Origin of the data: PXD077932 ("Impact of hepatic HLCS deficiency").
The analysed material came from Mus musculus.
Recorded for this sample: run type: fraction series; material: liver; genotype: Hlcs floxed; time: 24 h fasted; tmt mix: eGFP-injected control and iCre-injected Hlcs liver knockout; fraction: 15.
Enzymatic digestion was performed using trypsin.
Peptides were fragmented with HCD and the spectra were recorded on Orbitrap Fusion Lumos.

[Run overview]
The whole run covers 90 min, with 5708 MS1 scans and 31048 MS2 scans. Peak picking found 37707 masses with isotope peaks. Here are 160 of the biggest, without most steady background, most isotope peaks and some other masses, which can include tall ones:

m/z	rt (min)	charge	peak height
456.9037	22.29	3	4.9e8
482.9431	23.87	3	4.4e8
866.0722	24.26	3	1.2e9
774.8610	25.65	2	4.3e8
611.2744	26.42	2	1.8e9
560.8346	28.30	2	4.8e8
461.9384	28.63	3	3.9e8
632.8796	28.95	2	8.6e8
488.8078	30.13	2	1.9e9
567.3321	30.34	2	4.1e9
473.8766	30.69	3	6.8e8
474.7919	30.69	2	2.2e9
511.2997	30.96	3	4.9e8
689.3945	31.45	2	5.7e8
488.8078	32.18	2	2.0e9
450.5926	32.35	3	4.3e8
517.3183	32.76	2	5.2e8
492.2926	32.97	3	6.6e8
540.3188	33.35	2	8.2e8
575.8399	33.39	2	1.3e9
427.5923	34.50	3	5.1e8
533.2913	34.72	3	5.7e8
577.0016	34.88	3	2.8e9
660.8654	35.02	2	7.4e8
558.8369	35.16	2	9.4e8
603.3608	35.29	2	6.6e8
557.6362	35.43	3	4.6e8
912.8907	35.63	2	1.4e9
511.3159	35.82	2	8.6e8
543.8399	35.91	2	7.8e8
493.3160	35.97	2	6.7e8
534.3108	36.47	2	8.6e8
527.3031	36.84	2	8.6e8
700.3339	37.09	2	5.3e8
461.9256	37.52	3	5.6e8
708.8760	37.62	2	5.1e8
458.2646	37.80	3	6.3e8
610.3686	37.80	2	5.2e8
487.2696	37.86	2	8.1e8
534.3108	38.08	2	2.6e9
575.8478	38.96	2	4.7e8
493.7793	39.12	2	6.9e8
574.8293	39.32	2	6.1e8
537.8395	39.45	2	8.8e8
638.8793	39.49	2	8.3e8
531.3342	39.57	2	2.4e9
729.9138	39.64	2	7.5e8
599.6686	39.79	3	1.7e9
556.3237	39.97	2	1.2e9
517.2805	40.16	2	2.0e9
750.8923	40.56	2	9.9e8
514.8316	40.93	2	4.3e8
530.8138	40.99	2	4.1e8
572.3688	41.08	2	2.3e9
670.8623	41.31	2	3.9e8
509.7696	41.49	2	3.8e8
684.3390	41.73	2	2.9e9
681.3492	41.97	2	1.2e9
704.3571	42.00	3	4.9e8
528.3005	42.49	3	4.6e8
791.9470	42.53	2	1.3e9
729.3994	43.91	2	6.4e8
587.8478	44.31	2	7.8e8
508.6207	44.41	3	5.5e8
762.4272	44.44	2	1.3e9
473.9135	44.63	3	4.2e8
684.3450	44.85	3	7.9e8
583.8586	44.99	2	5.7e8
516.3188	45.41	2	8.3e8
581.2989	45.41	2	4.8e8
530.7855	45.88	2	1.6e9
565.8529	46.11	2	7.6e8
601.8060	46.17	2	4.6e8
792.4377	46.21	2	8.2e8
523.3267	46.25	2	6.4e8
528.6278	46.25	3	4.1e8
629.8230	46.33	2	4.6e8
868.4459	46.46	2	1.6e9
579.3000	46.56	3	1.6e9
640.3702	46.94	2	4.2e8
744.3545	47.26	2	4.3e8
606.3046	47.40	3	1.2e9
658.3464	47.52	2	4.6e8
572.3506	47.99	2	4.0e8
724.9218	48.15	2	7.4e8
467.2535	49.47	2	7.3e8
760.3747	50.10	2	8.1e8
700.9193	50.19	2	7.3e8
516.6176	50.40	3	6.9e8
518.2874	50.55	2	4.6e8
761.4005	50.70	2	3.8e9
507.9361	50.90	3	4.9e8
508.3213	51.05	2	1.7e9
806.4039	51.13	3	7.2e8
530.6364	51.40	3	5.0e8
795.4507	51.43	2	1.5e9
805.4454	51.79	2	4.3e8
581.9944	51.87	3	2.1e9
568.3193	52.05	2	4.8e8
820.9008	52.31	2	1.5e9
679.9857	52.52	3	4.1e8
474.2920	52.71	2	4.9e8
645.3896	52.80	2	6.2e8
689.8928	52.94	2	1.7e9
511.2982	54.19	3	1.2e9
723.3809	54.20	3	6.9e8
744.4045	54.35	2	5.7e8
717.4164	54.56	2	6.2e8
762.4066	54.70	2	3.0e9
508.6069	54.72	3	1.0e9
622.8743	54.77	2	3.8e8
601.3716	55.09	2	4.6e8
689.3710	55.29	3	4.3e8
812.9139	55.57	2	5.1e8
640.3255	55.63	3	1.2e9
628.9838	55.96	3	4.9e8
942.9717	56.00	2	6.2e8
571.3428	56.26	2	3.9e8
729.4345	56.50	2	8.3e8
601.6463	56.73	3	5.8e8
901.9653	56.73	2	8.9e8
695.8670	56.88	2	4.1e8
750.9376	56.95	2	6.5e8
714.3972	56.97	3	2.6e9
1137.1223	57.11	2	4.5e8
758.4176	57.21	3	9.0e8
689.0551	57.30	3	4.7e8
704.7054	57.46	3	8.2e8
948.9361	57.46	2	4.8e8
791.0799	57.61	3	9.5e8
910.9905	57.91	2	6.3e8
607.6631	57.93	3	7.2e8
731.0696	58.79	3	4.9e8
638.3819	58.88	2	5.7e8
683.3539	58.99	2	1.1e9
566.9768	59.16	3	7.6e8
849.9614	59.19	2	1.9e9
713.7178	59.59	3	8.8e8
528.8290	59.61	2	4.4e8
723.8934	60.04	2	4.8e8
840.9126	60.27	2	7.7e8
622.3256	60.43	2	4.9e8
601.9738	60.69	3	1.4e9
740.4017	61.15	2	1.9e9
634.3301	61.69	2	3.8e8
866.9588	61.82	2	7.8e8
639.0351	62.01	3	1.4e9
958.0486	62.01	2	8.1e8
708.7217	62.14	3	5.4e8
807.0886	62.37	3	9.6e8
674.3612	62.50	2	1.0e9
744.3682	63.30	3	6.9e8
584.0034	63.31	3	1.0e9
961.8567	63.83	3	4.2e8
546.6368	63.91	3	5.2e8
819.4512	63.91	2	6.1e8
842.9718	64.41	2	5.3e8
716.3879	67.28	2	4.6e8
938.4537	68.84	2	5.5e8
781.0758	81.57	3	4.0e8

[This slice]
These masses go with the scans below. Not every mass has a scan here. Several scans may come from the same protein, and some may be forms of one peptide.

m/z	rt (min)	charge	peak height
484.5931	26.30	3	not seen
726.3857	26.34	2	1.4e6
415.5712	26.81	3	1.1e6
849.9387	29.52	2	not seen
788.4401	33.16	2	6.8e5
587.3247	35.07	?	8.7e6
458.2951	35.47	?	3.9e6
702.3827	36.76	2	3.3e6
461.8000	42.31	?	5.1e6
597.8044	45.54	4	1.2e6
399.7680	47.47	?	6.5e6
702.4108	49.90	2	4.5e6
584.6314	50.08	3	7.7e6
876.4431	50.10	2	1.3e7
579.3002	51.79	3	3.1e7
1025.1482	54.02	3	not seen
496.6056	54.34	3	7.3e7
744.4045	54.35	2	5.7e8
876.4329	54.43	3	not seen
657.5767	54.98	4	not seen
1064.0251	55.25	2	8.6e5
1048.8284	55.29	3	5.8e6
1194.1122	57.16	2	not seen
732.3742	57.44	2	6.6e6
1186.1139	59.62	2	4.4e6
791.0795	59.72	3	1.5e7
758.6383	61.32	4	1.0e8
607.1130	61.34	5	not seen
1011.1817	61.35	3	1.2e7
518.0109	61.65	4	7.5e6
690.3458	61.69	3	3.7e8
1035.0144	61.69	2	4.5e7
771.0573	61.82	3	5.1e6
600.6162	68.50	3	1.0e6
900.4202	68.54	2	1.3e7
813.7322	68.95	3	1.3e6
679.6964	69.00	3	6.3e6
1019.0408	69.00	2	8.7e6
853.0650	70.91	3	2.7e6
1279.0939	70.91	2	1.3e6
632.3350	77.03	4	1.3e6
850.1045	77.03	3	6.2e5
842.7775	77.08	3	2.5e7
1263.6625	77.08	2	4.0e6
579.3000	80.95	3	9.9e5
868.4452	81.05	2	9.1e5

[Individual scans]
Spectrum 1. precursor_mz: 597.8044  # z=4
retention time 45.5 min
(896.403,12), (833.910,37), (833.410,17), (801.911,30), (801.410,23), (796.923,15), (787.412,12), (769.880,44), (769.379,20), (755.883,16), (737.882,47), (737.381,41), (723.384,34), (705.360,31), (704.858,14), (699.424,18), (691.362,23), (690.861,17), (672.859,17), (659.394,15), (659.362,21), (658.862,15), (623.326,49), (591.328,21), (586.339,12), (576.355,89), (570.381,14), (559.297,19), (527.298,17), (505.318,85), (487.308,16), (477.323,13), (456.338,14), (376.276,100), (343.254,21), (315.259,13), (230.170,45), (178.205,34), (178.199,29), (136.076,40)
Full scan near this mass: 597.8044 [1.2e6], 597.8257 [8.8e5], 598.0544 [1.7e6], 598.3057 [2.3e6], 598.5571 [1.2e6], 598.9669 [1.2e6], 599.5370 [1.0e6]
What each peak is: Imm-Y 136.076; cleaved tag 230.170; a1 315.259; b1 343.254; y1 376.276; b2 456.338; y2-18 487.308; y2 505.318; b7^2+ 559.297; b3 570.381; y3 576.355; b8^2+ 623.326; y4-64 659.394; b4 699.424; b9^2+ 704.858; y4 723.384; b10^2+ 769.379; b11^2+ 833.410
Match: [TMT6plex]-ILNEM[Oxidation]RDQYEQM[Oxidation]AEK[TMT6plex] - 0.99

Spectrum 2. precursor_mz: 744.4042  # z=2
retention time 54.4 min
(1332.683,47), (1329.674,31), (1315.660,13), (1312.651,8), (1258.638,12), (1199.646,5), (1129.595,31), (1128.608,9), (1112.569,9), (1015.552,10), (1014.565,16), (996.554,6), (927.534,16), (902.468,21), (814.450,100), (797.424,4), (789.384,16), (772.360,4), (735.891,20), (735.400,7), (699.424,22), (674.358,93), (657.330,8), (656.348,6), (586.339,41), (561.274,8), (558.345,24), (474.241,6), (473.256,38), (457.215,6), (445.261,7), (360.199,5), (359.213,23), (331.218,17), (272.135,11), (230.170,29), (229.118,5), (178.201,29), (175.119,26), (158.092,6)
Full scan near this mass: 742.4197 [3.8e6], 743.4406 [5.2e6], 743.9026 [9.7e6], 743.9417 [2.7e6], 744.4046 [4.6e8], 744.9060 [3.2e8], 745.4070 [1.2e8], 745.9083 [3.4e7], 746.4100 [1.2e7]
What each peak is: y1-17 158.092; y1 175.119; internal-ID 229.118; cleaved tag 230.170; y2-17 272.135; a1 331.218; b1 359.213; y3 360.199; a2 445.261; y4-17 457.215; b2 473.256; y4 474.241; a3 558.345; y5 561.274; b3 586.339; y6-18 656.348; y6-17 657.330; y6 674.358; b4 699.424; precursor-18^2+ 735.400; precursor-17^2+ 735.891; y7-17 772.360; y7 789.384; b5-17 797.424; b5 814.450; y8 902.468; b6 927.534; b7-18 996.554; b7 1014.565; y9 1015.552; y10-17 1112.569; b8 1128.608; y10 1129.595; b9 1199.646
Match: [TMT6plex]-ENIIDLSNANR - 0.99

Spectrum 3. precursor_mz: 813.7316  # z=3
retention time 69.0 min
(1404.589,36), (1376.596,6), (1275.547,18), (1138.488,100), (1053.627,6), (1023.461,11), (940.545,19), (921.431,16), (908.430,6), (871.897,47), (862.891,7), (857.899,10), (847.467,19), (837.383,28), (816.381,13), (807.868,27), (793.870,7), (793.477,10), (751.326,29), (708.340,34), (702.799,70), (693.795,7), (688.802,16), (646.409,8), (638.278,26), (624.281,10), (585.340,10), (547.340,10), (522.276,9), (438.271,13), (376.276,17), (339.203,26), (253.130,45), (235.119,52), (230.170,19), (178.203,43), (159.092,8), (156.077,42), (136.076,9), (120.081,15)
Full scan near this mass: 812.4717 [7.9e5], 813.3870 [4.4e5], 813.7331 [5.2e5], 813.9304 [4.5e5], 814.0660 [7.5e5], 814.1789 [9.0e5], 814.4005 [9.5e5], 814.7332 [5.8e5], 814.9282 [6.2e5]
What each peak is: Imm-F 120.081; Imm-Y 136.076; y1 156.077; Imm-W 159.092; cleaved tag 230.170; y2-18 235.119; y2 253.130; internal-PLQ 339.203; internal-PLQV 438.271; b2 522.276; internal-PLQVF 585.340; b8^2+ 638.278; b9-18^2+ 693.795; b9^2+ 702.799; b4 708.340; b10^2+ 751.326; b11^2+ 807.868; b5 837.383; b12-18^2+ 862.891; b12^2+ 871.897; b13^2+ 921.431; b6 1023.461; b7 1138.488; b8 1275.547; a9 1376.596; b9 1404.589
Match: [TMT6plex]-YEADEWDHEPLQVFVVPH - 0.99

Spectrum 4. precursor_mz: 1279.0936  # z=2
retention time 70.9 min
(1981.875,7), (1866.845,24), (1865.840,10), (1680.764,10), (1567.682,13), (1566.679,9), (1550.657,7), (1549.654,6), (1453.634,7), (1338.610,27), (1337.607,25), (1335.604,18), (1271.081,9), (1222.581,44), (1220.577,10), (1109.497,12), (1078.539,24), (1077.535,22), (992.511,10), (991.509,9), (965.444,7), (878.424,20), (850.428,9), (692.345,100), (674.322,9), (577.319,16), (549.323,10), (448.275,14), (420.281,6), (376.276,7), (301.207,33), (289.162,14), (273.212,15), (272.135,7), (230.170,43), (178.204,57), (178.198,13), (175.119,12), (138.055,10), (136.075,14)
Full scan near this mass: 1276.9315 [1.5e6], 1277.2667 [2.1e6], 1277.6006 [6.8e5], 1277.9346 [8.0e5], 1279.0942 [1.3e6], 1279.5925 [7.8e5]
What each peak is: Imm-Y 136.075; y1 175.119; cleaved tag 230.170; y2-17 272.135; a1 273.212; y2 289.162; b1 301.207; a2 420.281; b2 448.275; a3 549.323; b3 577.319; y6 674.322; b4 692.345; a5 850.428; b5 878.424; y8 965.444; b6 991.509; b6 iso1 992.511; y10 1109.497; b8 1220.577; y11 1222.581; b9 1335.604; y12 1337.607; y12 iso1 1338.610; y14-17 1549.654; y14-17 iso1 1550.657; y14 1566.679; y14 iso1 1567.682; y16 1865.840; b14-17 1866.845
Match: [TMT6plex]-AFEDWLNDDLGSYQGAQENR - 0.99

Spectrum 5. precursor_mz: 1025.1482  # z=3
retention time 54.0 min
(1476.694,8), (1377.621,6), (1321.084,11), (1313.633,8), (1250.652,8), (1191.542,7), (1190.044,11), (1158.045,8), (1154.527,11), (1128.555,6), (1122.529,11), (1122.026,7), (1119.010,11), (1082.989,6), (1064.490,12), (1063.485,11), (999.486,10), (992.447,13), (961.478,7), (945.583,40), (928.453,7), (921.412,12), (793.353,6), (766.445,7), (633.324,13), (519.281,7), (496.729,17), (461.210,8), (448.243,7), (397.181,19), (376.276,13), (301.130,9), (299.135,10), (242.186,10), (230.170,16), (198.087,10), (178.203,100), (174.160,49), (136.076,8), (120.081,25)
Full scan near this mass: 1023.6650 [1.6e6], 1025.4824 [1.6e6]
What each peak is: Imm-F 120.081; Imm-Y 136.076; cleaved tag 230.170; b2 448.243; b3 519.281; b4 633.324; b5 793.353; b6 921.412; b7-64 928.453; b7 992.447; b8-64 999.486; b8 1063.485; b8 iso1 1064.490; b19^2+ 1082.989; b9 1191.542
Match: [TMT6plex]-AM[Oxidation]ANC[Carbamidomethyl]QAAQGQYVHTGSSGAAATQSLFT - 0.90

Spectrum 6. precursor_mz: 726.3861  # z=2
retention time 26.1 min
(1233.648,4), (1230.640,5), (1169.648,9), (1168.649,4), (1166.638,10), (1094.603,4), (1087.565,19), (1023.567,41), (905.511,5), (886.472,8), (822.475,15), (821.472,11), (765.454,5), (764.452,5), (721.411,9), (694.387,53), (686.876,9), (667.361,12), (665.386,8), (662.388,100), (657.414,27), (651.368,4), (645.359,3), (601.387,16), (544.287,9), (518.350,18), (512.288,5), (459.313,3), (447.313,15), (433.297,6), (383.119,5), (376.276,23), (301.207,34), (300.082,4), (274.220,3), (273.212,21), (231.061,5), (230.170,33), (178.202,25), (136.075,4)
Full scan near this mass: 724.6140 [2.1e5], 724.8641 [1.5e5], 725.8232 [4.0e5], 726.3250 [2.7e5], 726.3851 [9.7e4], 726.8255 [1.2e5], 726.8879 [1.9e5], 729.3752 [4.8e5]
What each peak is: cleaved tag 230.170; a1 273.212; b1 301.207; y1 376.276; y2-64 459.313; y4-64 657.414; b5-64 667.361; precursor-64^2+ 694.387; y4 721.411; y8-64 1087.565
Match: [TMT6plex]-APGM[Oxidation]EPTM[Oxidation]K[TMT6plex] - 0.90

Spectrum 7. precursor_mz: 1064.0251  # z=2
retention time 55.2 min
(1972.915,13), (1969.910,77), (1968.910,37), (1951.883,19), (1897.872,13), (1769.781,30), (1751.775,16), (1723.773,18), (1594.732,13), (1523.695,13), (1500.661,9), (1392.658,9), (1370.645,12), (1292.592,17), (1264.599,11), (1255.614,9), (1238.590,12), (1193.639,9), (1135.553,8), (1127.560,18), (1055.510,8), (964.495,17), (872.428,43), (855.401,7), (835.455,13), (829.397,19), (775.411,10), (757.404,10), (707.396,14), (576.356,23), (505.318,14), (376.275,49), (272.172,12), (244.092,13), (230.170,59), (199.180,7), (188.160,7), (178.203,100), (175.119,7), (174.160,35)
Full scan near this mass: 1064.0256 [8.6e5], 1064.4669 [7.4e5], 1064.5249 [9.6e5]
Against scan 1, this peptide measures about 261.15 Da lighter. Recurring here: scan 1's y1, y2 and y3.
What each peak is: a2 199.180; cleaved tag 230.170; internal-NE 244.092; y1 376.275; y2 505.318; y3 576.356; y4 707.396; b6 757.404; y11^2+ 829.397; y5 835.455; b7-17 855.401; b7 872.428; y6 964.495; precursor-17^2+ 1055.510; y7 1127.560; y8-17 1238.590; y8 1255.614; a10 1264.599; b10 1292.592; y9 1370.645; a14 1723.773; b14 1751.775
Match: ILNEMRDQYEQMAEK[TMT6plex] - 0.99

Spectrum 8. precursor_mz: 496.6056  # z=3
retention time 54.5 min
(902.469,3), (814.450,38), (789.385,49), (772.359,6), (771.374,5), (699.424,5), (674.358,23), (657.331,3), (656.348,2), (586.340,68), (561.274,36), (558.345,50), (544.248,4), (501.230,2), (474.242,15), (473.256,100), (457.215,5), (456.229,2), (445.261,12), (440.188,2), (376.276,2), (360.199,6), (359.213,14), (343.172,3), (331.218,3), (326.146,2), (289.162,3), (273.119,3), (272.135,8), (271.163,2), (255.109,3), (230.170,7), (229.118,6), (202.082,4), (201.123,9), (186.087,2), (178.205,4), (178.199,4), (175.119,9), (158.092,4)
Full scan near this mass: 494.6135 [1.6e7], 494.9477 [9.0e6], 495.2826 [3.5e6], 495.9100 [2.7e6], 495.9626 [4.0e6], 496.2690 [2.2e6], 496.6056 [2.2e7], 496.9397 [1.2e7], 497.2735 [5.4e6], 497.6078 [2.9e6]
The same neutral mass as scan 2, in a different charge state and at about the same time. Shared peaks include that scan's b5, y1, y3, y4, y5, y6, y7 and y8.
What each peak is: y1-17 158.092; y1 175.119; internal-NA 186.087; internal-LS 201.123; internal-SN 202.082; internal-ID 229.118; cleaved tag 230.170; internal-SNA-18 255.109; y2-17 272.135; internal-SNA 273.119; y2 289.162; a1 331.218; y3-17 343.172; b1 359.213; y3 360.199; a2 445.261; b2-17 456.229; y4-17 457.215; b2 473.256; y4 474.242; y5-17 544.248; a3 558.345; y5 561.274; b3 586.340; y6-18 656.348; y6-17 657.331; y6 674.358; b4 699.424; y7-18 771.374; y7-17 772.359; y7 789.385; b5 814.450; y8 902.469
Match: [TMT6plex]-ENIIDLSNANR - 0.99

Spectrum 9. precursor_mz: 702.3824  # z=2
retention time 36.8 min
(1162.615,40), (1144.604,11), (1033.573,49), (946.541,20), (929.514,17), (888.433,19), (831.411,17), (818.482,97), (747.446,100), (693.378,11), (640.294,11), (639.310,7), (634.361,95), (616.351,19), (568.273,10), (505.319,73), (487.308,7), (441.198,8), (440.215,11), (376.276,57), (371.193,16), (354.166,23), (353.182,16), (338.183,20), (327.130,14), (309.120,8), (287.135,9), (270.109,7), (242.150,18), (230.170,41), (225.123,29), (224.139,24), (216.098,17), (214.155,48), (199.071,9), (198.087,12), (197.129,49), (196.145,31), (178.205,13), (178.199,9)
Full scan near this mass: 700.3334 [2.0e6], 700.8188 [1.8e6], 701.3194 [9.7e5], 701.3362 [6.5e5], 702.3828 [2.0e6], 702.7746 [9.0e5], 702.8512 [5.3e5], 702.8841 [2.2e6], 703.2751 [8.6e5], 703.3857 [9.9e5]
What each peak is: internal-SQ-18 198.087; a2 214.155; internal-SQ 216.098; b2-18 224.139; b2-17 225.123; cleaved tag 230.170; b2 242.150; internal-SQA 287.135; b3-18 353.182; b3-17 354.166; b3 371.193; y1 376.276; b4-18 440.215; b4-17 441.198; y2-18 487.308; y2 505.319; b5-18 568.273; y3-18 616.351; y3 634.361; b6-18 639.310; b6-17 640.294; precursor-18^2+ 693.378; y4 747.446; y5 818.482; y6-17 929.514; y6 946.541; y7 1033.573; y8-18 1144.604; y8 1162.615
Match: QLESQALEEK[TMT6plex] - 0.99

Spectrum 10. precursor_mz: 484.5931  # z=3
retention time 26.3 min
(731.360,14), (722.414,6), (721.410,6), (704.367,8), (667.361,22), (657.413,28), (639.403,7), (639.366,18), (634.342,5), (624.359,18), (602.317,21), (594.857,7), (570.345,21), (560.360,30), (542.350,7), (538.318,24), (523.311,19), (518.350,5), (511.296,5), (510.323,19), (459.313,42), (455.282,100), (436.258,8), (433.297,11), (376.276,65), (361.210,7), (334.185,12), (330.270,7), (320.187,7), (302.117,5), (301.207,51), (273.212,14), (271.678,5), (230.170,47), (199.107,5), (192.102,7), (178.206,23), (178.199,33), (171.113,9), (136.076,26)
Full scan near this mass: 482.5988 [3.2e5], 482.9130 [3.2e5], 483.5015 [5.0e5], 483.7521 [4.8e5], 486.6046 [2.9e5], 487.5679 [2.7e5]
The same neutral mass as scan 6, in a different charge state and at about the same time. Shared peaks include that scan's b1, y1 and y4.
What each peak is: internal-PT-28 171.113; internal-PT 199.107; cleaved tag 230.170; a1 273.212; b1 301.207; internal-PGM[Oxidation] 302.117; y4^2+ 361.210; y1 376.276; b3 455.282; y2-64 459.313; y2 523.311; b4-64 538.318; y3-64 560.360; b4 602.317; y3 624.359; y4-64 657.413; b5-64 667.361; y4 721.410; b5 731.360
Match: [TMT6plex]-APGM[Oxidation]EPTM[Oxidation]K[TMT6plex] - 0.99

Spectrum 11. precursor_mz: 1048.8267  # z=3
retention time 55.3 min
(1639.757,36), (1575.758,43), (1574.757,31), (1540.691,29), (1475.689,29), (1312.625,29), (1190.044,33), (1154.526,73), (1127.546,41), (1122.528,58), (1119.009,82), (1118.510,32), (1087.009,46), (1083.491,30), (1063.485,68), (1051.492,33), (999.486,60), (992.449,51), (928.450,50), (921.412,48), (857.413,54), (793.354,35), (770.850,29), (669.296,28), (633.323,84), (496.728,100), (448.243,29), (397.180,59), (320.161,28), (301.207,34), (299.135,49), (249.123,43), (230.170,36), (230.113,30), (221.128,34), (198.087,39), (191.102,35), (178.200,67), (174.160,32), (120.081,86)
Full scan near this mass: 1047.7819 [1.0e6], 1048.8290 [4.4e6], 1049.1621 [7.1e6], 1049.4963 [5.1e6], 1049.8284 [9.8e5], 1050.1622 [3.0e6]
Against scan 5, this peptide measures about 71.04 Da heavier. Shared peaks include that scan's b2, b4, b5, b6, b7 and b8. Moved by the same mass, divided by the ion's charge: that scan's b19^2+ to 1118.510 (b20^2+ here).
What each peak is: Imm-F 120.081; y2 191.102; cleaved tag 230.170; b1 301.207; y3-18 320.161; b2 448.243; b4 633.323; b5 793.354; b6-64 857.413; b6 921.412; b7-64 928.450; b7 992.449; b8-64 999.486; b8 1063.485; b20^2+ 1118.510; b20^2+ iso1 1119.009; b9-64 1127.546; b11-64 1312.625; b12-64 1475.689; b13-64 1574.757; b13-64 iso1 1575.758
Match: [TMT6plex]-AM[Oxidation]ANC[Carbamidomethyl]QAAQGQYVHTGSSGAAATQSLFTA - 0.90

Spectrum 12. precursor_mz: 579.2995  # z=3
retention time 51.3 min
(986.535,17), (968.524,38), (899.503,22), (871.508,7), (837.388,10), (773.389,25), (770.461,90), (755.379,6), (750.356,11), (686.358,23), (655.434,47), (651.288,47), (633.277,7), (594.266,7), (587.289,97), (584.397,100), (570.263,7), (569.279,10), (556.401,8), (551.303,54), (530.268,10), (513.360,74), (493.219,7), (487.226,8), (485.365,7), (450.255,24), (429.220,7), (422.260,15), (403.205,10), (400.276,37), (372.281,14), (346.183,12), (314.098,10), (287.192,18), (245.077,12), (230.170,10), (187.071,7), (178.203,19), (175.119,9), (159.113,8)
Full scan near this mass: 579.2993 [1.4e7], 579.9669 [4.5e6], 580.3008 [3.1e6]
What each peak is: y1 175.119; internal-AD 187.071; cleaved tag 230.170; internal-DE 245.077; b1 287.192; y3 346.183; a2 372.281; b2 400.276; y4-64 429.220; a3 485.365; y4 493.219; b3 513.360; y5-64 530.268; a4 556.401; b4 584.397; y6-64 587.289; y5 594.266; y6-18 633.277; y6 651.288; b5 655.434; y7-64 686.358; y7 750.356; b6 770.461; y8-64 773.389; y8 837.388; a7 871.508; b7 899.503; b8-18 968.524; b8 986.535
Match: [TMT6plex]-GILAADESVGTM[Oxidation]GNR - 0.99

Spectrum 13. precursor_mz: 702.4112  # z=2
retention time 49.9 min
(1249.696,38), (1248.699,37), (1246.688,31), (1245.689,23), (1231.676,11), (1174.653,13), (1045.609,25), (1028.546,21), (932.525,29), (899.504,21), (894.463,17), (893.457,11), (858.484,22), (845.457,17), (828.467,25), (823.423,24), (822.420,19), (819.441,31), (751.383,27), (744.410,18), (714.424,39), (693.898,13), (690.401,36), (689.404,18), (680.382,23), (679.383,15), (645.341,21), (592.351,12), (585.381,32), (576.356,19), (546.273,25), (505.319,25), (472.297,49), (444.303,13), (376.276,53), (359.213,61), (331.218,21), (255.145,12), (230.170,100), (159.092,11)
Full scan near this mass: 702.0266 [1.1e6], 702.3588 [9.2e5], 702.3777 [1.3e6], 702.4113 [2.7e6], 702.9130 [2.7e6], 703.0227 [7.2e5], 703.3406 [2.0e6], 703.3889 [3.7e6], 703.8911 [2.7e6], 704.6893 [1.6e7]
What each peak is: cleaved tag 230.170; a1 331.218; b1 359.213; y1 376.276; a2 444.303; b2 472.297; y2 505.319; y3 576.356; b3 585.381; y4 690.401; precursor-17^2+ 693.898; b4 714.424; y5 819.441; b5 828.467; b6 899.504; y6 932.525; b7 1028.546; y7 1045.609
Match: [TMT6plex]-ELLENAEK[TMT6plex] - 0.90; else [TMT6plex]-EIIENAEK[TMT6plex] - 0.10
Another precursor seems to contribute: [TMT6plex]-GTSFEAAATSGGSASSEK[TMT6plex], charge 3, m/z 701.69; its peaks: y3 592.351; y4 679.383; b5 751.383; b6 822.420; b7 893.457

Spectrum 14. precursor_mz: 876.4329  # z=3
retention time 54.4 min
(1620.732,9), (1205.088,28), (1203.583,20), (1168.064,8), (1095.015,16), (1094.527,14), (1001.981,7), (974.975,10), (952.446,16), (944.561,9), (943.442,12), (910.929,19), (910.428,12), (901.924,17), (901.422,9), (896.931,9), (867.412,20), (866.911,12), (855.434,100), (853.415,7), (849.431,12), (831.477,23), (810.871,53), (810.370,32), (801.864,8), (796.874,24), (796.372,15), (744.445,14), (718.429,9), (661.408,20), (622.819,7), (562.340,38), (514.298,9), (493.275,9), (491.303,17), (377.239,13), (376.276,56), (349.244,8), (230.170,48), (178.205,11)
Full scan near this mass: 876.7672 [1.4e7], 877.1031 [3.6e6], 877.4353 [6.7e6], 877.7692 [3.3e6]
What each peak is: cleaved tag 230.170; a1 349.244; y1 376.276; b1 377.239; y2 491.303; b6^2+ 493.275; b2 514.298; y3 562.340; y4 661.408; y5-64 744.445; b11-17^2+ 801.864; b11^2+ 810.370; b11^2+ iso1 810.871; y6-64 831.477; b12^2+ 866.911; b12^2+ iso1 867.412; b13-18^2+ 901.422; b13-18^2+ iso1 901.924; b13^2+ 910.428; b13^2+ iso1 910.929; y7-64 944.561
Match: [TMT6plex]-FHTVRDEEC[Carbamidomethyl]SELSM[Oxidation]VADK[TMT6plex] - 0.99

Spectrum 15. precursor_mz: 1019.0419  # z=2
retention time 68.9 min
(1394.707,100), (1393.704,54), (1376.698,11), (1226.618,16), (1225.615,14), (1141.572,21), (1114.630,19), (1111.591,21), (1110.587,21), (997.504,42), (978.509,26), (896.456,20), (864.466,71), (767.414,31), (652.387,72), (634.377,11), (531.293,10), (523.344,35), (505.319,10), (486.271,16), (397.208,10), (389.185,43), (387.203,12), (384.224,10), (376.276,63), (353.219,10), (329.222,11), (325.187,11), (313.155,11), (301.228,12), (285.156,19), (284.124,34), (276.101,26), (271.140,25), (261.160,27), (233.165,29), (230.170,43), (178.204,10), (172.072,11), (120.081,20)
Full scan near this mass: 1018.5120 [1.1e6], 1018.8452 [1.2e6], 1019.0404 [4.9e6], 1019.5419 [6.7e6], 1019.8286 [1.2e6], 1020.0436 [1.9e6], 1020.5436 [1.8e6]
What each peak is: Imm-F 120.081; internal-GN 172.072; cleaved tag 230.170; a2 233.165; b2 261.160; internal-VGN 271.140; internal-PAD 284.124; internal-GNL 285.156; internal-NLP 325.187; y1 376.276; internal-VGNL 384.224; internal-LPAD 397.208; y2 523.344; b5 531.293; y3-18 634.377; y3 652.387; y4 767.414; y5 896.456; y6 997.504; y7 1110.587; y7 iso1 1111.591; y8 1225.615; y8 iso1 1226.618; y10 1393.704
Match: LFVGNLPADITEDEFK[TMT6plex] - 0.99

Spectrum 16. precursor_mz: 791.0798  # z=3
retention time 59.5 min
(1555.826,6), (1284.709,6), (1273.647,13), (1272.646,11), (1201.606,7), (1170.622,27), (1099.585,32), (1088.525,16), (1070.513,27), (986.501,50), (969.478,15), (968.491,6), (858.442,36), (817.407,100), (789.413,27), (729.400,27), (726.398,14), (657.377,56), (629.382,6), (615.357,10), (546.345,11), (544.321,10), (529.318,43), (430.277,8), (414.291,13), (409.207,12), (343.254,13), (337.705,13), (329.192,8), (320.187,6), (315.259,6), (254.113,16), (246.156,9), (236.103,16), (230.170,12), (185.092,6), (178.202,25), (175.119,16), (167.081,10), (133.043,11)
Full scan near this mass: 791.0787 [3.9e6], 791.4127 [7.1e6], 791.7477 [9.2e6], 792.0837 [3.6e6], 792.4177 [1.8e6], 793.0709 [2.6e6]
What each peak is: Imm-C(cam) 133.043; internal-PS-18 167.081; y1 175.119; internal-PS 185.092; cleaved tag 230.170; y2 246.156; a1 315.259; b1 343.254; b2 414.291; y4 430.277; b3 529.318; y5 544.321; y6 615.357; a4 629.382; b4 657.377; y7 729.400; a5 789.413; b5 817.407; y8 858.442; y9-18 968.491; y9-17 969.478; y9 986.501; b8-18 1070.513; b8 1088.525; y10 1099.585; y11 1170.622; b9 1201.606; b10 1272.646; b10 iso1 1273.647
Match: [TMT6plex]-IADQC[Carbamidomethyl]PSSLAIQENANALAR - 0.99

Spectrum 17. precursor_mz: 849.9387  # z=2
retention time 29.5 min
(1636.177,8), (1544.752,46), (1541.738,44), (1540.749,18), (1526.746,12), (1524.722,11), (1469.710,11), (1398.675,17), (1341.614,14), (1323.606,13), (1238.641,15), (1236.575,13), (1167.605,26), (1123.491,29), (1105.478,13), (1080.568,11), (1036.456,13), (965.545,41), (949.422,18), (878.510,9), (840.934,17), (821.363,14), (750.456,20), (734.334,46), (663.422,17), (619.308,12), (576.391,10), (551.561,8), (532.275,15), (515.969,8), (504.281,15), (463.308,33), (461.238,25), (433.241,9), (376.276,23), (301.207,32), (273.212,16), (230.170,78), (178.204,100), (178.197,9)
What each peak is: cleaved tag 230.170; a1 273.212; b1 301.207; y1 376.276; a2 433.241; b2 461.238; y2 463.308; a3 504.281; b3 532.275; y3 576.391; b4 619.308; y4 663.422; b5 734.334; y5 750.456; b6 821.363; precursor-18^2+ 840.934; y6 878.510; b7 949.422; y7 965.545; b8 1036.456; y8 1080.568; b9-18 1105.478; b9 1123.491; y9 1167.605; b10 1236.575; y10 1238.641; b11 1323.606; y11 1398.675
Match: [TMT6plex]-AC[Carbamidomethyl]ASDSQSSISK[TMT6plex] - 0.99

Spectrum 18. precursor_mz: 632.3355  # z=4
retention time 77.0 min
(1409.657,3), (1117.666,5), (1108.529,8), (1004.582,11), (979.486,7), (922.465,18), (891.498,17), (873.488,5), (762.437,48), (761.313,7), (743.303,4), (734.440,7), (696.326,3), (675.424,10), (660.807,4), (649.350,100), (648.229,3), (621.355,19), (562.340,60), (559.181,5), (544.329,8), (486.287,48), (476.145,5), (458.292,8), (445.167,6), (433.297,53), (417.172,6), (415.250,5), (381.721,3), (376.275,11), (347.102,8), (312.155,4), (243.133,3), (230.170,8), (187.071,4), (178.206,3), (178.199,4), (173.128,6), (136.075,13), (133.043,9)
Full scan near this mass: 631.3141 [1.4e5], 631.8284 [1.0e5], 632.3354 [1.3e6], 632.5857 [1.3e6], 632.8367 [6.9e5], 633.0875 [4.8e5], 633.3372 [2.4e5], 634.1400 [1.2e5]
What each peak is: Imm-C(cam) 133.043; Imm-Y 136.075; internal-GE 187.071; cleaved tag 230.170; internal-IE 243.133; internal-C[Carbamidomethyl]GE 347.102; y1 376.275; b3 415.250; y2 433.297; a4 458.292; internal-C[Carbamidomethyl]GEE 476.145; b4 486.287; y3-18 544.329; y3 562.340; a5 621.355; b5 649.350; y4 675.424; a6 734.440; b6 762.437; y6-18 873.488; y6 891.498; b7 922.465; b8 979.486; y7 1004.582; b9 1108.529; y8 1117.666; b12 1409.657
Match: [TMT6plex]-GAGAYIC[Carbamidomethyl]GEETALIESIEGK[TMT6plex] - 0.99

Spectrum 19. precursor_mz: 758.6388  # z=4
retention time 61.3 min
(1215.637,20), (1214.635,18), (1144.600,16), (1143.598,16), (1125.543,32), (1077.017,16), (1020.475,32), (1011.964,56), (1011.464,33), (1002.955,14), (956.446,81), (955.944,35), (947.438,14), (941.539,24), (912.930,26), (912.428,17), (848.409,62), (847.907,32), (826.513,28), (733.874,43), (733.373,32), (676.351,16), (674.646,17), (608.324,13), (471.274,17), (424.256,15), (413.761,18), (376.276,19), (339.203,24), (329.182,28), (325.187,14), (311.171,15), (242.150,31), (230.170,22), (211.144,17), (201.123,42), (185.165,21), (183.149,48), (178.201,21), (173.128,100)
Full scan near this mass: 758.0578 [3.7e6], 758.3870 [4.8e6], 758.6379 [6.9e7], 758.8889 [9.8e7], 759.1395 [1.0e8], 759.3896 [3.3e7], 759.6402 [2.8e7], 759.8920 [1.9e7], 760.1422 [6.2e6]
What each peak is: a2 173.128; internal-PI-28 183.149; b2 201.123; internal-PI 211.144; cleaved tag 230.170; internal-IQ 242.150; b4-18 311.171; b4 329.182; internal-PIQ 339.203; y1 376.276; y4^2+ 413.761; b5-18 424.256; y5^2+ 471.274; y9^2+ 676.351; y10^2+ 733.373; y10^2+ iso1 733.874; y4 826.513; y13^2+ 847.907; y13^2+ iso1 848.409; y14^2+ 912.428; y14^2+ iso1 912.930; y5 941.539; y15-17^2+ 947.438; y15^2+ 955.944; y16-17^2+ 1011.464; y16-17^2+ iso1 1011.964; y7 1143.598; y7 iso1 1144.600; y8 1214.635; y8 iso1 1215.637
Match: TVAGIIVEPIQSEGGDNHASDDFFRK[TMT6plex] - 0.90

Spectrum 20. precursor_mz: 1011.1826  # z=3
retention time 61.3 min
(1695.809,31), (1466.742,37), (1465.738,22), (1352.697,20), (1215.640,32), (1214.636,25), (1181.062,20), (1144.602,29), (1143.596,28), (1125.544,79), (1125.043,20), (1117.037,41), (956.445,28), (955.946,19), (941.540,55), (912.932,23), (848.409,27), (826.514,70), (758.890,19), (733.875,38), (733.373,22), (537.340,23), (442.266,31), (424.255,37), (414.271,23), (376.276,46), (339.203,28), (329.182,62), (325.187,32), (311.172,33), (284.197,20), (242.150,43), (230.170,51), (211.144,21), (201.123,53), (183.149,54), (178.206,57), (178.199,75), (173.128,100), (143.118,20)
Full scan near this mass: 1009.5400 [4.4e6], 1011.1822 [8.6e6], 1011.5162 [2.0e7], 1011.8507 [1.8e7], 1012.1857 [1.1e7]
Same neutral mass as scan 19, at another charge and at about the same time. Recurring here: scan 19's b4, y1, y4, y5, y7, y8, y10^2+ and y15^2+.
What each peak is: a2 173.128; internal-PI-28 183.149; b2 201.123; internal-PI 211.144; cleaved tag 230.170; internal-IQ 242.150; internal-GII 284.197; b4-18 311.172; b4 329.182; internal-PIQ 339.203; y1 376.276; a5 414.271; b5-18 424.255; b5 442.266; b6-18 537.340; y10^2+ 733.373; y10^2+ iso1 733.875; y4 826.514; y5 941.540; y15^2+ 955.946; y15^2+ iso1 956.445; y18^2+ 1125.043; y7 1143.596; y7 iso1 1144.602; y8 1214.636; y8 iso1 1215.640; y10 1465.738; y10 iso1 1466.742
Match: TVAGIIVEPIQSEGGDNHASDDFFRK[TMT6plex] - 0.90

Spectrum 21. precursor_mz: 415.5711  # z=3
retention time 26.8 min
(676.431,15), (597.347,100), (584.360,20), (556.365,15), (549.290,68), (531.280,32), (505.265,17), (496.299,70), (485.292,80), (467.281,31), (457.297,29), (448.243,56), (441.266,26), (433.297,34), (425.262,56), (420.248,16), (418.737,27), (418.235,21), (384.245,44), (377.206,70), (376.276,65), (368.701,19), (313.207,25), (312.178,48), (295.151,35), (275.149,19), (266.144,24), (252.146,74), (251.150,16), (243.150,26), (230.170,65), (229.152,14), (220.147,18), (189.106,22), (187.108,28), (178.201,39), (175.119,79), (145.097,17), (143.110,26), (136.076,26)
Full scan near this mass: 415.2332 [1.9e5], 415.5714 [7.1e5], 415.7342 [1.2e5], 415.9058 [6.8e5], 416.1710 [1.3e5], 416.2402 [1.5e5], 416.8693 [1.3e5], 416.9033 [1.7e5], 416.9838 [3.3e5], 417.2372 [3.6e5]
What each peak is: y1 175.119; cleaved tag 230.170; internal-LH 251.150; y2-17 295.151; y2 312.178; b1 377.206; b2-64 384.245; a2 420.248; y3 425.262; b2 448.243; b3-64 485.292; y4 496.299; b3-18 531.280; b3 549.290; b4-64 584.360; y5 597.347
Match: [TMT6plex]-M[Oxidation]ATVTALHR - 0.99

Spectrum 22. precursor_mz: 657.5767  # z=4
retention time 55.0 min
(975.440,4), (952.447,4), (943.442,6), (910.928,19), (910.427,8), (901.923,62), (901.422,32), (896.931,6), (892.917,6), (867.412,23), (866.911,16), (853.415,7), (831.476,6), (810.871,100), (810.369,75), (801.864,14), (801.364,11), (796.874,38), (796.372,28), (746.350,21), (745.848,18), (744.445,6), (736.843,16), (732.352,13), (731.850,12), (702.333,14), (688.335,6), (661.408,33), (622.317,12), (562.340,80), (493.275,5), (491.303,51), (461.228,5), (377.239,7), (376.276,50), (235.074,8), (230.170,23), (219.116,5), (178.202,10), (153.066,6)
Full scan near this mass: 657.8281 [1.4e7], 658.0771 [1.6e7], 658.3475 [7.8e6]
The same neutral mass as scan 14, at another charge. Shared peaks include scan 14's b6^2+, b11^2+, b12^2+, b13^2+, y1, y2, y3 and y4.
What each peak is: cleaved tag 230.170; internal-SM[Oxidation] 235.074; y1 376.276; b1 377.239; y2 491.303; b6^2+ 493.275; y3 562.340; b8^2+ 622.317; y4 661.408; b9^2+ 702.333; b10-18^2+ 736.843; y5-64 744.445; b10^2+ 745.848; b10^2+ iso1 746.350; b11-18^2+ 801.364; b11-18^2+ iso1 801.864; b11^2+ 810.369; b11^2+ iso1 810.871; y6-64 831.476; b12^2+ 866.911; b12^2+ iso1 867.412; b13-18^2+ 901.422; b13-17^2+ 901.923; b13^2+ 910.427; b14-17^2+ 975.440
Match: [TMT6plex]-FHTVRDEEC[Carbamidomethyl]SELSM[Oxidation]VADK[TMT6plex] - 0.99

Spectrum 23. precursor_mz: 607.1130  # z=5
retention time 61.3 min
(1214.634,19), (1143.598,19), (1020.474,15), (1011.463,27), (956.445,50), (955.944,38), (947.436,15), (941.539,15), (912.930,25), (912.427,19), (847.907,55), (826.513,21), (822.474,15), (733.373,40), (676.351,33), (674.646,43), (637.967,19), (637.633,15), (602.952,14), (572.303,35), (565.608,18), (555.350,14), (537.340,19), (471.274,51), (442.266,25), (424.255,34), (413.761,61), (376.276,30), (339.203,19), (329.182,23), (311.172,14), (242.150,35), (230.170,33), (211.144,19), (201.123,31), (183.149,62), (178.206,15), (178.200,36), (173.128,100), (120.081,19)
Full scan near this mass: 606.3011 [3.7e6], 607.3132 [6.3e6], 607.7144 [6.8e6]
Same neutral mass as scan 19, at another charge and at about the same time. Shared peaks include that scan's y5^2+, y7, y8, y9^2+, y10^2+, y13^2+, y14^2+ and y15^2+.
What each peak is: Imm-F 120.081; a2 173.128; internal-PI-28 183.149; b2 201.123; internal-PI 211.144; cleaved tag 230.170; internal-IQ 242.150; b4-18 311.172; b4 329.182; internal-PIQ 339.203; y1 376.276; y4^2+ 413.761; b5-18 424.255; b5 442.266; y5^2+ 471.274; b6-18 537.340; b6 555.350; y13^3+ 565.608; y7^2+ 572.303; y15^3+ 637.633; y15^3+ iso1 637.967; y9^2+ 676.351; y10^2+ 733.373; y4 826.513; y13^2+ 847.907; y14^2+ 912.427; y14^2+ iso1 912.930; y5 941.539; y15-17^2+ 947.436; y15^2+ 955.944; y15^2+ iso1 956.445; y16-17^2+ 1011.463; y7 1143.598; y8 1214.634
Match: TVAGIIVEPIQSEGGDNHASDDFFRK[TMT6plex] - 0.99

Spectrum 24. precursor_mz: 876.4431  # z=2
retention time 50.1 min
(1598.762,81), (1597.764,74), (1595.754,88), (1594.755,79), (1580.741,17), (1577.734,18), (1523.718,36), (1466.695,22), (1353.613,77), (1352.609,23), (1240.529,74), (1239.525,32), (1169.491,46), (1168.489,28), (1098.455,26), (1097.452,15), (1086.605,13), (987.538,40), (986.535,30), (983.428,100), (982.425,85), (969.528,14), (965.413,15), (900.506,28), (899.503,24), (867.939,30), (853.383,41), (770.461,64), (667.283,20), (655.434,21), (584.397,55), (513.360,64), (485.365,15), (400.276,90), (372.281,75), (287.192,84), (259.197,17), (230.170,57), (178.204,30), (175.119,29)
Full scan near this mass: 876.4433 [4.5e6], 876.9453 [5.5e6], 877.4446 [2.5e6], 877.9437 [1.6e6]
Compared with scan 12, the neutral mass is about 15.99 Da heavier. Shared peaks include that scan's b2, b3, b4, b5, b6, b7, b8 and y1. Shifted by that mass: scan 12's y6 to 667.283, y8 to 853.383.
What each peak is: y1 175.119; cleaved tag 230.170; a1 259.197; b1 287.192; a2 372.281; b2 400.276; a3 485.365; b3 513.360; b4 584.397; b5 655.434; y6 667.283; b6 770.461; y8 853.383; b7 899.503; y9 982.425; y9 iso1 983.428; b8 986.535; y10 1097.452; y11 1168.489; y12 1239.525; y13 1352.609
Match: [TMT6plex]-GILAADESVGTM[Dioxidation]GNR - 0.85

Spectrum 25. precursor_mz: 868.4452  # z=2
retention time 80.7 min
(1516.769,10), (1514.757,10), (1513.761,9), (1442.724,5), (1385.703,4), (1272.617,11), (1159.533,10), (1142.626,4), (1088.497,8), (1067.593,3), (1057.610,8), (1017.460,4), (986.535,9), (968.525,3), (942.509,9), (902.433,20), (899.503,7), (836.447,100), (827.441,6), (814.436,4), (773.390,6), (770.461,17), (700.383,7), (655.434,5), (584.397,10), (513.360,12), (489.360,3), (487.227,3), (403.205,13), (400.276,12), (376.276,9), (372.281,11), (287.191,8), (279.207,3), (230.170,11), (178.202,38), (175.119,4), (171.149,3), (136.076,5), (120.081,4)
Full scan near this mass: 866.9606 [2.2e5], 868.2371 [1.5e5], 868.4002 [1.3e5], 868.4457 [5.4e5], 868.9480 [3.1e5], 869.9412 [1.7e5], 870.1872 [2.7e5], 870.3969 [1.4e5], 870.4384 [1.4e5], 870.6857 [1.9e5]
Same neutral mass as scan 12, in a different charge state, but 29 min later. Recurring here: scan 12's b2, b3, b4, b5, b6, b7, b8 and y1.
What each peak is: y1 175.119; cleaved tag 230.170; b1 287.191; a2 372.281; b2 400.276; b3 513.360; b4 584.397; b5 655.434; b6 770.461; y8-64 773.390; precursor-64^2+ 836.447; b7 899.503; y9-64 902.433; b8-18 968.525; b8 986.535; y10-64 1017.460; b9-18 1067.593; y11-64 1088.497; b10 1142.626; y12-64 1159.533; y13-64 1272.617; y14-64 1385.703
Match: [TMT6plex]-GILAADESVGTM[Oxidation]GNR - 0.98

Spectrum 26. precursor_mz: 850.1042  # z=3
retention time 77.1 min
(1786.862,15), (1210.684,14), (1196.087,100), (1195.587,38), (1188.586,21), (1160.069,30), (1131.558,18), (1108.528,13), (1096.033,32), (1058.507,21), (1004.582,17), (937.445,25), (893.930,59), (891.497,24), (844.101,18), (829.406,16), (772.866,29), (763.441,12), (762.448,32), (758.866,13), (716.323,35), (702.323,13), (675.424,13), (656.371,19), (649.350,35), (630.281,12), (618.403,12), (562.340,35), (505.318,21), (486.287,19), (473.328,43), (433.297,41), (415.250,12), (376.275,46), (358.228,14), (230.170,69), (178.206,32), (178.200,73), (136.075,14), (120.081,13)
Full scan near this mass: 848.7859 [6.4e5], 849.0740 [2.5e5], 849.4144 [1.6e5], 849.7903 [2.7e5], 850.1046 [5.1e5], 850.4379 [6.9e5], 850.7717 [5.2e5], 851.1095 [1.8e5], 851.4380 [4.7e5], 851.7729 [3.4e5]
What each peak is: none
Match: unassigned

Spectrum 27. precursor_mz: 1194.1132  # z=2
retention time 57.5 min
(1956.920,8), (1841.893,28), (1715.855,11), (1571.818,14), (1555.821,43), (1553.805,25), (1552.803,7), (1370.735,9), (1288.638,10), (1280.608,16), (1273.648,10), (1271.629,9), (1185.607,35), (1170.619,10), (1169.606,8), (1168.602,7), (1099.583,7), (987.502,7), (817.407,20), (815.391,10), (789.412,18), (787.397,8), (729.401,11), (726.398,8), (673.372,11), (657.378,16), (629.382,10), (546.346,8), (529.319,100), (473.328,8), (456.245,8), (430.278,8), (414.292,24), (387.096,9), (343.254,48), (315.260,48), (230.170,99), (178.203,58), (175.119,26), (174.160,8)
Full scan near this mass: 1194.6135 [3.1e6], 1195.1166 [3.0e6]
Compared with scan 16, this peptide measures about 15.99 Da heavier. The peaks in common include scan 16's b3, b4, b5, y1, y4, y7, y10 and y11. Shifted by that mass: scan 16's b10 to 1288.638.
What each peak is: y1 175.119; cleaved tag 230.170; a1 315.260; b1 343.254; b2 414.292; y4 430.278; b3 529.319; a4 629.382; b4 657.378; y7 729.401; a5 789.412; b5 817.407; y10 1099.583; y11 1170.619; precursor-17^2+ 1185.607; b10 1288.638; y13 1370.735; y15-18 1552.803; y15-17 1553.805; y17-17 1841.893; y18-17 1956.920
Match: [TMT6plex]-IADQC[Carbamidomethyl]P[Oxidation]SSLAIQENANALAR - 0.75

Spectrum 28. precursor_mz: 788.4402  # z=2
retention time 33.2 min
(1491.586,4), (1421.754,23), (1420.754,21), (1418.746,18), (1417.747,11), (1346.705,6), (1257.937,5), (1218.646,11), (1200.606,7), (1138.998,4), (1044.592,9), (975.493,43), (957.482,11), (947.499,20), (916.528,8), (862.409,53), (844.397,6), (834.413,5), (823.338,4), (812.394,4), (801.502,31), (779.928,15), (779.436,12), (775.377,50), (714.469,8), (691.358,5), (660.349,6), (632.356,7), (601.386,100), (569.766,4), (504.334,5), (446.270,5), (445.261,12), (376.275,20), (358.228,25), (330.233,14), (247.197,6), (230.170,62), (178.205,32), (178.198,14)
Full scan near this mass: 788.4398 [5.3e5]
What each peak is: cleaved tag 230.170; a1 330.233; b1 358.228; y1 376.275; b2 445.261; y2 504.334; y3 601.386; a4 632.356; b4 660.349; y4 714.469; b5 775.377; precursor-18^2+ 779.436; precursor-17^2+ 779.928; y5 801.502; a6 834.413; b6-18 844.397; b6 862.409; y6 916.528; a7 947.499; b7-18 957.482; b7 975.493; y7 1044.592; b9 1200.606; y9 1218.646
Match: [TMT6plex]-QSSQDSLPQK[TMT6plex] - 0.99

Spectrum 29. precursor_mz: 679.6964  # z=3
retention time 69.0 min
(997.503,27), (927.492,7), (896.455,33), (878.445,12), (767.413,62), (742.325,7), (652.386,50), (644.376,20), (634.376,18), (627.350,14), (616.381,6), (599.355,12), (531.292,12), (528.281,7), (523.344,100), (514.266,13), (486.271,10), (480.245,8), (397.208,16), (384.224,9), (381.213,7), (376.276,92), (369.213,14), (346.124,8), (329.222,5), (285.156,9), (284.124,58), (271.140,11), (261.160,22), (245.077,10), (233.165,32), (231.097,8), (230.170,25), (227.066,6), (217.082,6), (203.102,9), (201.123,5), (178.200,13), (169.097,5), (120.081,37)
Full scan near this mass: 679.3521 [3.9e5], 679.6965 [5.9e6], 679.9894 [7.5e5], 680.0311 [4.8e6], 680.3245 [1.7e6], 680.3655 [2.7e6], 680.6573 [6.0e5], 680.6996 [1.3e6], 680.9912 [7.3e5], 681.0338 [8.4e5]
Same neutral mass as scan 15, at another charge and at about the same time. Shared peaks include that scan's b2, b5, y1, y2, y3, y4, y5 and y6.
What each peak is: Imm-F 120.081; internal-PA 169.097; internal-TE-28 203.102; internal-ED-28 217.082; internal-ED-18 227.066; cleaved tag 230.170; internal-TE 231.097; a2 233.165; internal-ED 245.077; b2 261.160; internal-VGN 271.140; internal-PAD 284.124; internal-GNL 285.156; internal-TED 346.124; y1 376.276; internal-VGNL 384.224; internal-LPAD 397.208; b5-17 514.266; y2 523.344; b5 531.292; a6 616.381; b6-17 627.350; y3-18 634.376; b6 644.376; y3 652.386; y4 767.413; y5-18 878.445; y5 896.455; b9 927.492; y6 997.503
Match: LFVGNLPADITEDEFK[TMT6plex] - 0.99

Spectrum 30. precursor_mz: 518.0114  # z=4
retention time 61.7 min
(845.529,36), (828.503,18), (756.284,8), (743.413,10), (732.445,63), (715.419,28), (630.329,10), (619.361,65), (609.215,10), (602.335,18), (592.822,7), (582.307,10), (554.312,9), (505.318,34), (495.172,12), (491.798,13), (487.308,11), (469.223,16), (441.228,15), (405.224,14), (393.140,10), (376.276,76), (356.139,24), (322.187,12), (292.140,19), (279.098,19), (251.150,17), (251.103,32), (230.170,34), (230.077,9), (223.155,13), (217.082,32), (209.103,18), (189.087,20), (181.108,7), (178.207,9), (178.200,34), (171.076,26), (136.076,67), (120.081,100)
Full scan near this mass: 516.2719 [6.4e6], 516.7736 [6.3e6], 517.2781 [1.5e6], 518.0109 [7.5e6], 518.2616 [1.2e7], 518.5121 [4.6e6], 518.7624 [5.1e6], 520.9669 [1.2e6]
What each peak is: Imm-F 120.081; Imm-Y 136.076; internal-AH-28 181.108; a2 189.087; internal-AH 209.103; b2 217.082; internal-HL-28 223.155; internal-DN 230.077; cleaved tag 230.170; internal-DY-28 251.103; internal-HL 251.150; internal-DY 279.098; internal-AHL 322.187; internal-M[Oxidation]AH 356.139; y1 376.276; internal-YDN 393.140; internal-LM[Oxidation]AH 469.223; y2-18 487.308; y6^2+ 491.798; b4 495.172; y2 505.318; y3-17 602.335; b5 609.215; y3 619.361; y4-17 715.419; y4 732.445; b6 756.284; y5-17 828.503; y5 845.529
Match: TDYDNFLM[Oxidation]AHLINEK[TMT6plex] - 0.99

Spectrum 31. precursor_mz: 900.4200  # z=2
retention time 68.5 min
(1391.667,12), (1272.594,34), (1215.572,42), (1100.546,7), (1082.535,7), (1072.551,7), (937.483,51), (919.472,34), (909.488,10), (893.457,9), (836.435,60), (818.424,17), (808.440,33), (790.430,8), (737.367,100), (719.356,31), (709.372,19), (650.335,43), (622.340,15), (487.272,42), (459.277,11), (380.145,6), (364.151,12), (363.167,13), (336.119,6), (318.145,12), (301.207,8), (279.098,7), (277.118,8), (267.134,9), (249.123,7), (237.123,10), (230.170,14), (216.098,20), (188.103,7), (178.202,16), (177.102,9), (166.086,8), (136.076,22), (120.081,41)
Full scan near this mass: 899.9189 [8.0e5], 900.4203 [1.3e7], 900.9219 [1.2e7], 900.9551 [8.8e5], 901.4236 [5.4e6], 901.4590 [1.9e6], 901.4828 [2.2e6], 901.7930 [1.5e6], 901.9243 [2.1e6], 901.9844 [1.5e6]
What each peak is: Imm-F 120.081; Imm-Y 136.076; y1 166.086; internal-NT-28 188.103; internal-NT 216.098; cleaved tag 230.170; y2-18 249.123; y2 267.134; internal-YD 279.098; b1 301.207; internal-YDG 336.119; y3-18 363.167; y3-17 364.151; internal-EYS 380.145; a3 459.277; b3 487.272; a4 622.340; b4 650.335; a5 709.372; b5-18 719.356; b5 737.367; a6 808.440; b6-18 818.424; b6 836.435; a7 909.488; b7-18 919.472; b7 937.483; a8 1072.551; b8-18 1082.535; b8 1100.546; b9 1215.572; b10 1272.594
Match: [TMT6plex]-AGEYSVTYDGFNTF - 0.99

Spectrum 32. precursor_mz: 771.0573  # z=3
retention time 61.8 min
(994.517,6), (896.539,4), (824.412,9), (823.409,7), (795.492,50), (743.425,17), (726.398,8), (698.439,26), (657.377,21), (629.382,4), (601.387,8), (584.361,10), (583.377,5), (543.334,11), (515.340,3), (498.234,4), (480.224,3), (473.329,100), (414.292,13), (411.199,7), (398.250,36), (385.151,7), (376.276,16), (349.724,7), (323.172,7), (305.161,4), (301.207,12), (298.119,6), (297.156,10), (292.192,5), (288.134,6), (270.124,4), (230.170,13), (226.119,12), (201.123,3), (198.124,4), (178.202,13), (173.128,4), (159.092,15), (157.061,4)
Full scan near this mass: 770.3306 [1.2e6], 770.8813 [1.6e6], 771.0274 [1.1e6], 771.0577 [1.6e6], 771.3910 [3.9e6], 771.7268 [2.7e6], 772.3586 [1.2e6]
What each peak is: Imm-W 159.092; internal-SL-28 173.128; internal-PQ-28 198.124; internal-SL 201.123; internal-PQ 226.119; cleaved tag 230.170; a2 288.134; internal-PAQ 297.156; b2-18 298.119; internal-PPQ 323.172; y4^2+ 349.724; y1 376.276; b3-18 385.151; y5^2+ 398.250; internal-PAQN 411.199; y2 473.329; b4-18 498.234; y3-18 583.377; y3-17 584.361; y3 601.387; y4 698.439; y5 795.492; y6 896.539
Match: EWSLESSPAQNWTPPQPK[TMT6plex] - 0.90

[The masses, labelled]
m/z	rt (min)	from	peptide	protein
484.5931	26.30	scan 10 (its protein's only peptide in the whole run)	[TMT6plex]-APGM[Oxidation]EPTM[Oxidation]K[TMT6plex]	Cnot2 (rests on one peptide)
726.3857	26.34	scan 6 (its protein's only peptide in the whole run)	[TMT6plex]-APGM[Oxidation]EPTM[Oxidation]K[TMT6plex]	Cnot2 (rests on one peptide)
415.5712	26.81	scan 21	[TMT6plex]-M[Oxidation]ATVTALHR	Aldob
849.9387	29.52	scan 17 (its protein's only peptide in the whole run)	[TMT6plex]-AC[Carbamidomethyl]ASDSQSSISK[TMT6plex]	Mtmr3 (rests on one peptide)
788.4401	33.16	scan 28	[TMT6plex]-QSSQDSLPQK[TMT6plex]	Man2a1
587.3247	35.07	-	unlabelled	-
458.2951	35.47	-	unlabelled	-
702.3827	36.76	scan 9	QLESQALEEK[TMT6plex]	Metap2
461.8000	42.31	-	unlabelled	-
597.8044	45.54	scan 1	[TMT6plex]-ILNEM[Oxidation]RDQYEQM[Oxidation]AEK[TMT6plex]	KRT16 of Homo sapiens (or a close relative), a contaminant
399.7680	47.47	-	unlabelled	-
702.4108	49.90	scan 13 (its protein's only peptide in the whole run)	[TMT6plex]-ELLENAEK[TMT6plex]	Nin (or a close relative) (rests on one peptide)
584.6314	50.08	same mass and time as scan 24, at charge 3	[TMT6plex]-GILAADESVGTM[Dioxidation]GNR	Aldob
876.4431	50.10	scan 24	[TMT6plex]-GILAADESVGTM[Dioxidation]GNR	Aldob
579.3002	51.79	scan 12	[TMT6plex]-GILAADESVGTM[Oxidation]GNR	Aldob
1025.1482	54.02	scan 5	[TMT6plex]-AM[Oxidation]ANC[Carbamidomethyl]QAAQGQYVHTGSSGAAATQSLFT	Aldob
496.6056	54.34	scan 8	[TMT6plex]-ENIIDLSNANR	Mup11 (or a close relative)
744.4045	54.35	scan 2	[TMT6plex]-ENIIDLSNANR	Mup11 (or a close relative)
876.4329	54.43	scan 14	[TMT6plex]-FHTVRDEEC[Carbamidomethyl]SELSM[Oxidation]VADK[TMT6plex]	Mup11 (or a close relative)
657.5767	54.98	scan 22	[TMT6plex]-FHTVRDEEC[Carbamidomethyl]SELSM[Oxidation]VADK[TMT6plex]	Mup11 (or a close relative)
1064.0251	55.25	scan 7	ILNEMRDQYEQMAEK[TMT6plex]	KRT16 of Homo sapiens (or a close relative), a contaminant
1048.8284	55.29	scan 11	[TMT6plex]-AM[Oxidation]ANC[Carbamidomethyl]QAAQGQYVHTGSSGAAATQSLFTA	Aldob
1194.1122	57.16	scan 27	[TMT6plex]-IADQC[Carbamidomethyl]P[Oxidation]SSLAIQENANALAR (uncertain)	Aldob, if the peptide is right
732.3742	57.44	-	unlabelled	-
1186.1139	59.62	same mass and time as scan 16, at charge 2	[TMT6plex]-IADQC[Carbamidomethyl]PSSLAIQENANALAR	Aldob
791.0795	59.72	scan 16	[TMT6plex]-IADQC[Carbamidomethyl]PSSLAIQENANALAR	Aldob
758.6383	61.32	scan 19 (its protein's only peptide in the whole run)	TVAGIIVEPIQSEGGDNHASDDFFRK[TMT6plex]	Abat (rests on one peptide)
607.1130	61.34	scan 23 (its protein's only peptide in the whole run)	TVAGIIVEPIQSEGGDNHASDDFFRK[TMT6plex]	Abat (rests on one peptide)
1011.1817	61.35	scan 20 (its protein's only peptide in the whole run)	TVAGIIVEPIQSEGGDNHASDDFFRK[TMT6plex]	Abat (rests on one peptide)
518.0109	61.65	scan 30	TDYDNFLM[Oxidation]AHLINEK[TMT6plex]	Mup11 (or a close relative)
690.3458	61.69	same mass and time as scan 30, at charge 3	TDYDNFLM[Oxidation]AHLINEK[TMT6plex]	Mup11 (or a close relative)
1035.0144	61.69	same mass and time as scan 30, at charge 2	TDYDNFLM[Oxidation]AHLINEK[TMT6plex]	Mup11 (or a close relative)
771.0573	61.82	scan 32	EWSLESSPAQNWTPPQPK[TMT6plex]	Arfgap1
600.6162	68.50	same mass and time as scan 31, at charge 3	[TMT6plex]-AGEYSVTYDGFNTF	Mup11 (or a close relative)
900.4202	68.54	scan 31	[TMT6plex]-AGEYSVTYDGFNTF	Mup11 (or a close relative)
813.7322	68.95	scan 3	[TMT6plex]-YEADEWDHEPLQVFVVPH	Man2a1
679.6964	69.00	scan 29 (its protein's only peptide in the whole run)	LFVGNLPADITEDEFK[TMT6plex]	Sfpq (rests on one peptide)
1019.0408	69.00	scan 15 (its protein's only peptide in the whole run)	LFVGNLPADITEDEFK[TMT6plex]	Sfpq (rests on one peptide)
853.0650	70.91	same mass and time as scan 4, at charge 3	[TMT6plex]-AFEDWLNDDLGSYQGAQENR	Arfgap1
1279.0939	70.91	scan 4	[TMT6plex]-AFEDWLNDDLGSYQGAQENR	Arfgap1
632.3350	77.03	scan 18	[TMT6plex]-GAGAYIC[Carbamidomethyl]GEETALIESIEGK[TMT6plex]	Ndufv1
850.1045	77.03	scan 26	unlabelled	-
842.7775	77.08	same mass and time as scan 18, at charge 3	[TMT6plex]-GAGAYIC[Carbamidomethyl]GEETALIESIEGK[TMT6plex]	Ndufv1
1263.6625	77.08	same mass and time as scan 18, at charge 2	[TMT6plex]-GAGAYIC[Carbamidomethyl]GEETALIESIEGK[TMT6plex]	Ndufv1
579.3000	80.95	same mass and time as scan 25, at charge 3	[TMT6plex]-GILAADESVGTM[Oxidation]GNR	Aldob
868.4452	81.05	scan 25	[TMT6plex]-GILAADESVGTM[Oxidation]GNR	Aldob

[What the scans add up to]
- Scans 2, 8, 14, 22, 30 and 31: 4 peptides of Major urinary protein 11 (Mup11, P04938). These scans cover residues 75-92, 96-109, 114-128 and 165-175 of its 181 residues. Each could also come from a close relative.
- Scans 3 and 28: 2 peptides of Alpha-mannosidase 2 (Man2a1, P27046). These scans cover residues 155-172 and 628-637 of its 1150 residues.
- Scans 4 and 32: 2 peptides of ADP-ribosylation factor GTPase-activating protein 1 (Arfgap1, Q9EPJ9). These scans cover residues 123-140 and 163-182 of its 414 residues.
- Scans 5, 11, 12, 16, 21, 24 and 25: 5 peptides of Fructose-bisphosphate aldolase B (Aldob, Q91Y97). These scans cover residues 29-43, 154-173, 251-259 and 332-360 of its 364 residues. Scan 27 may belong here too.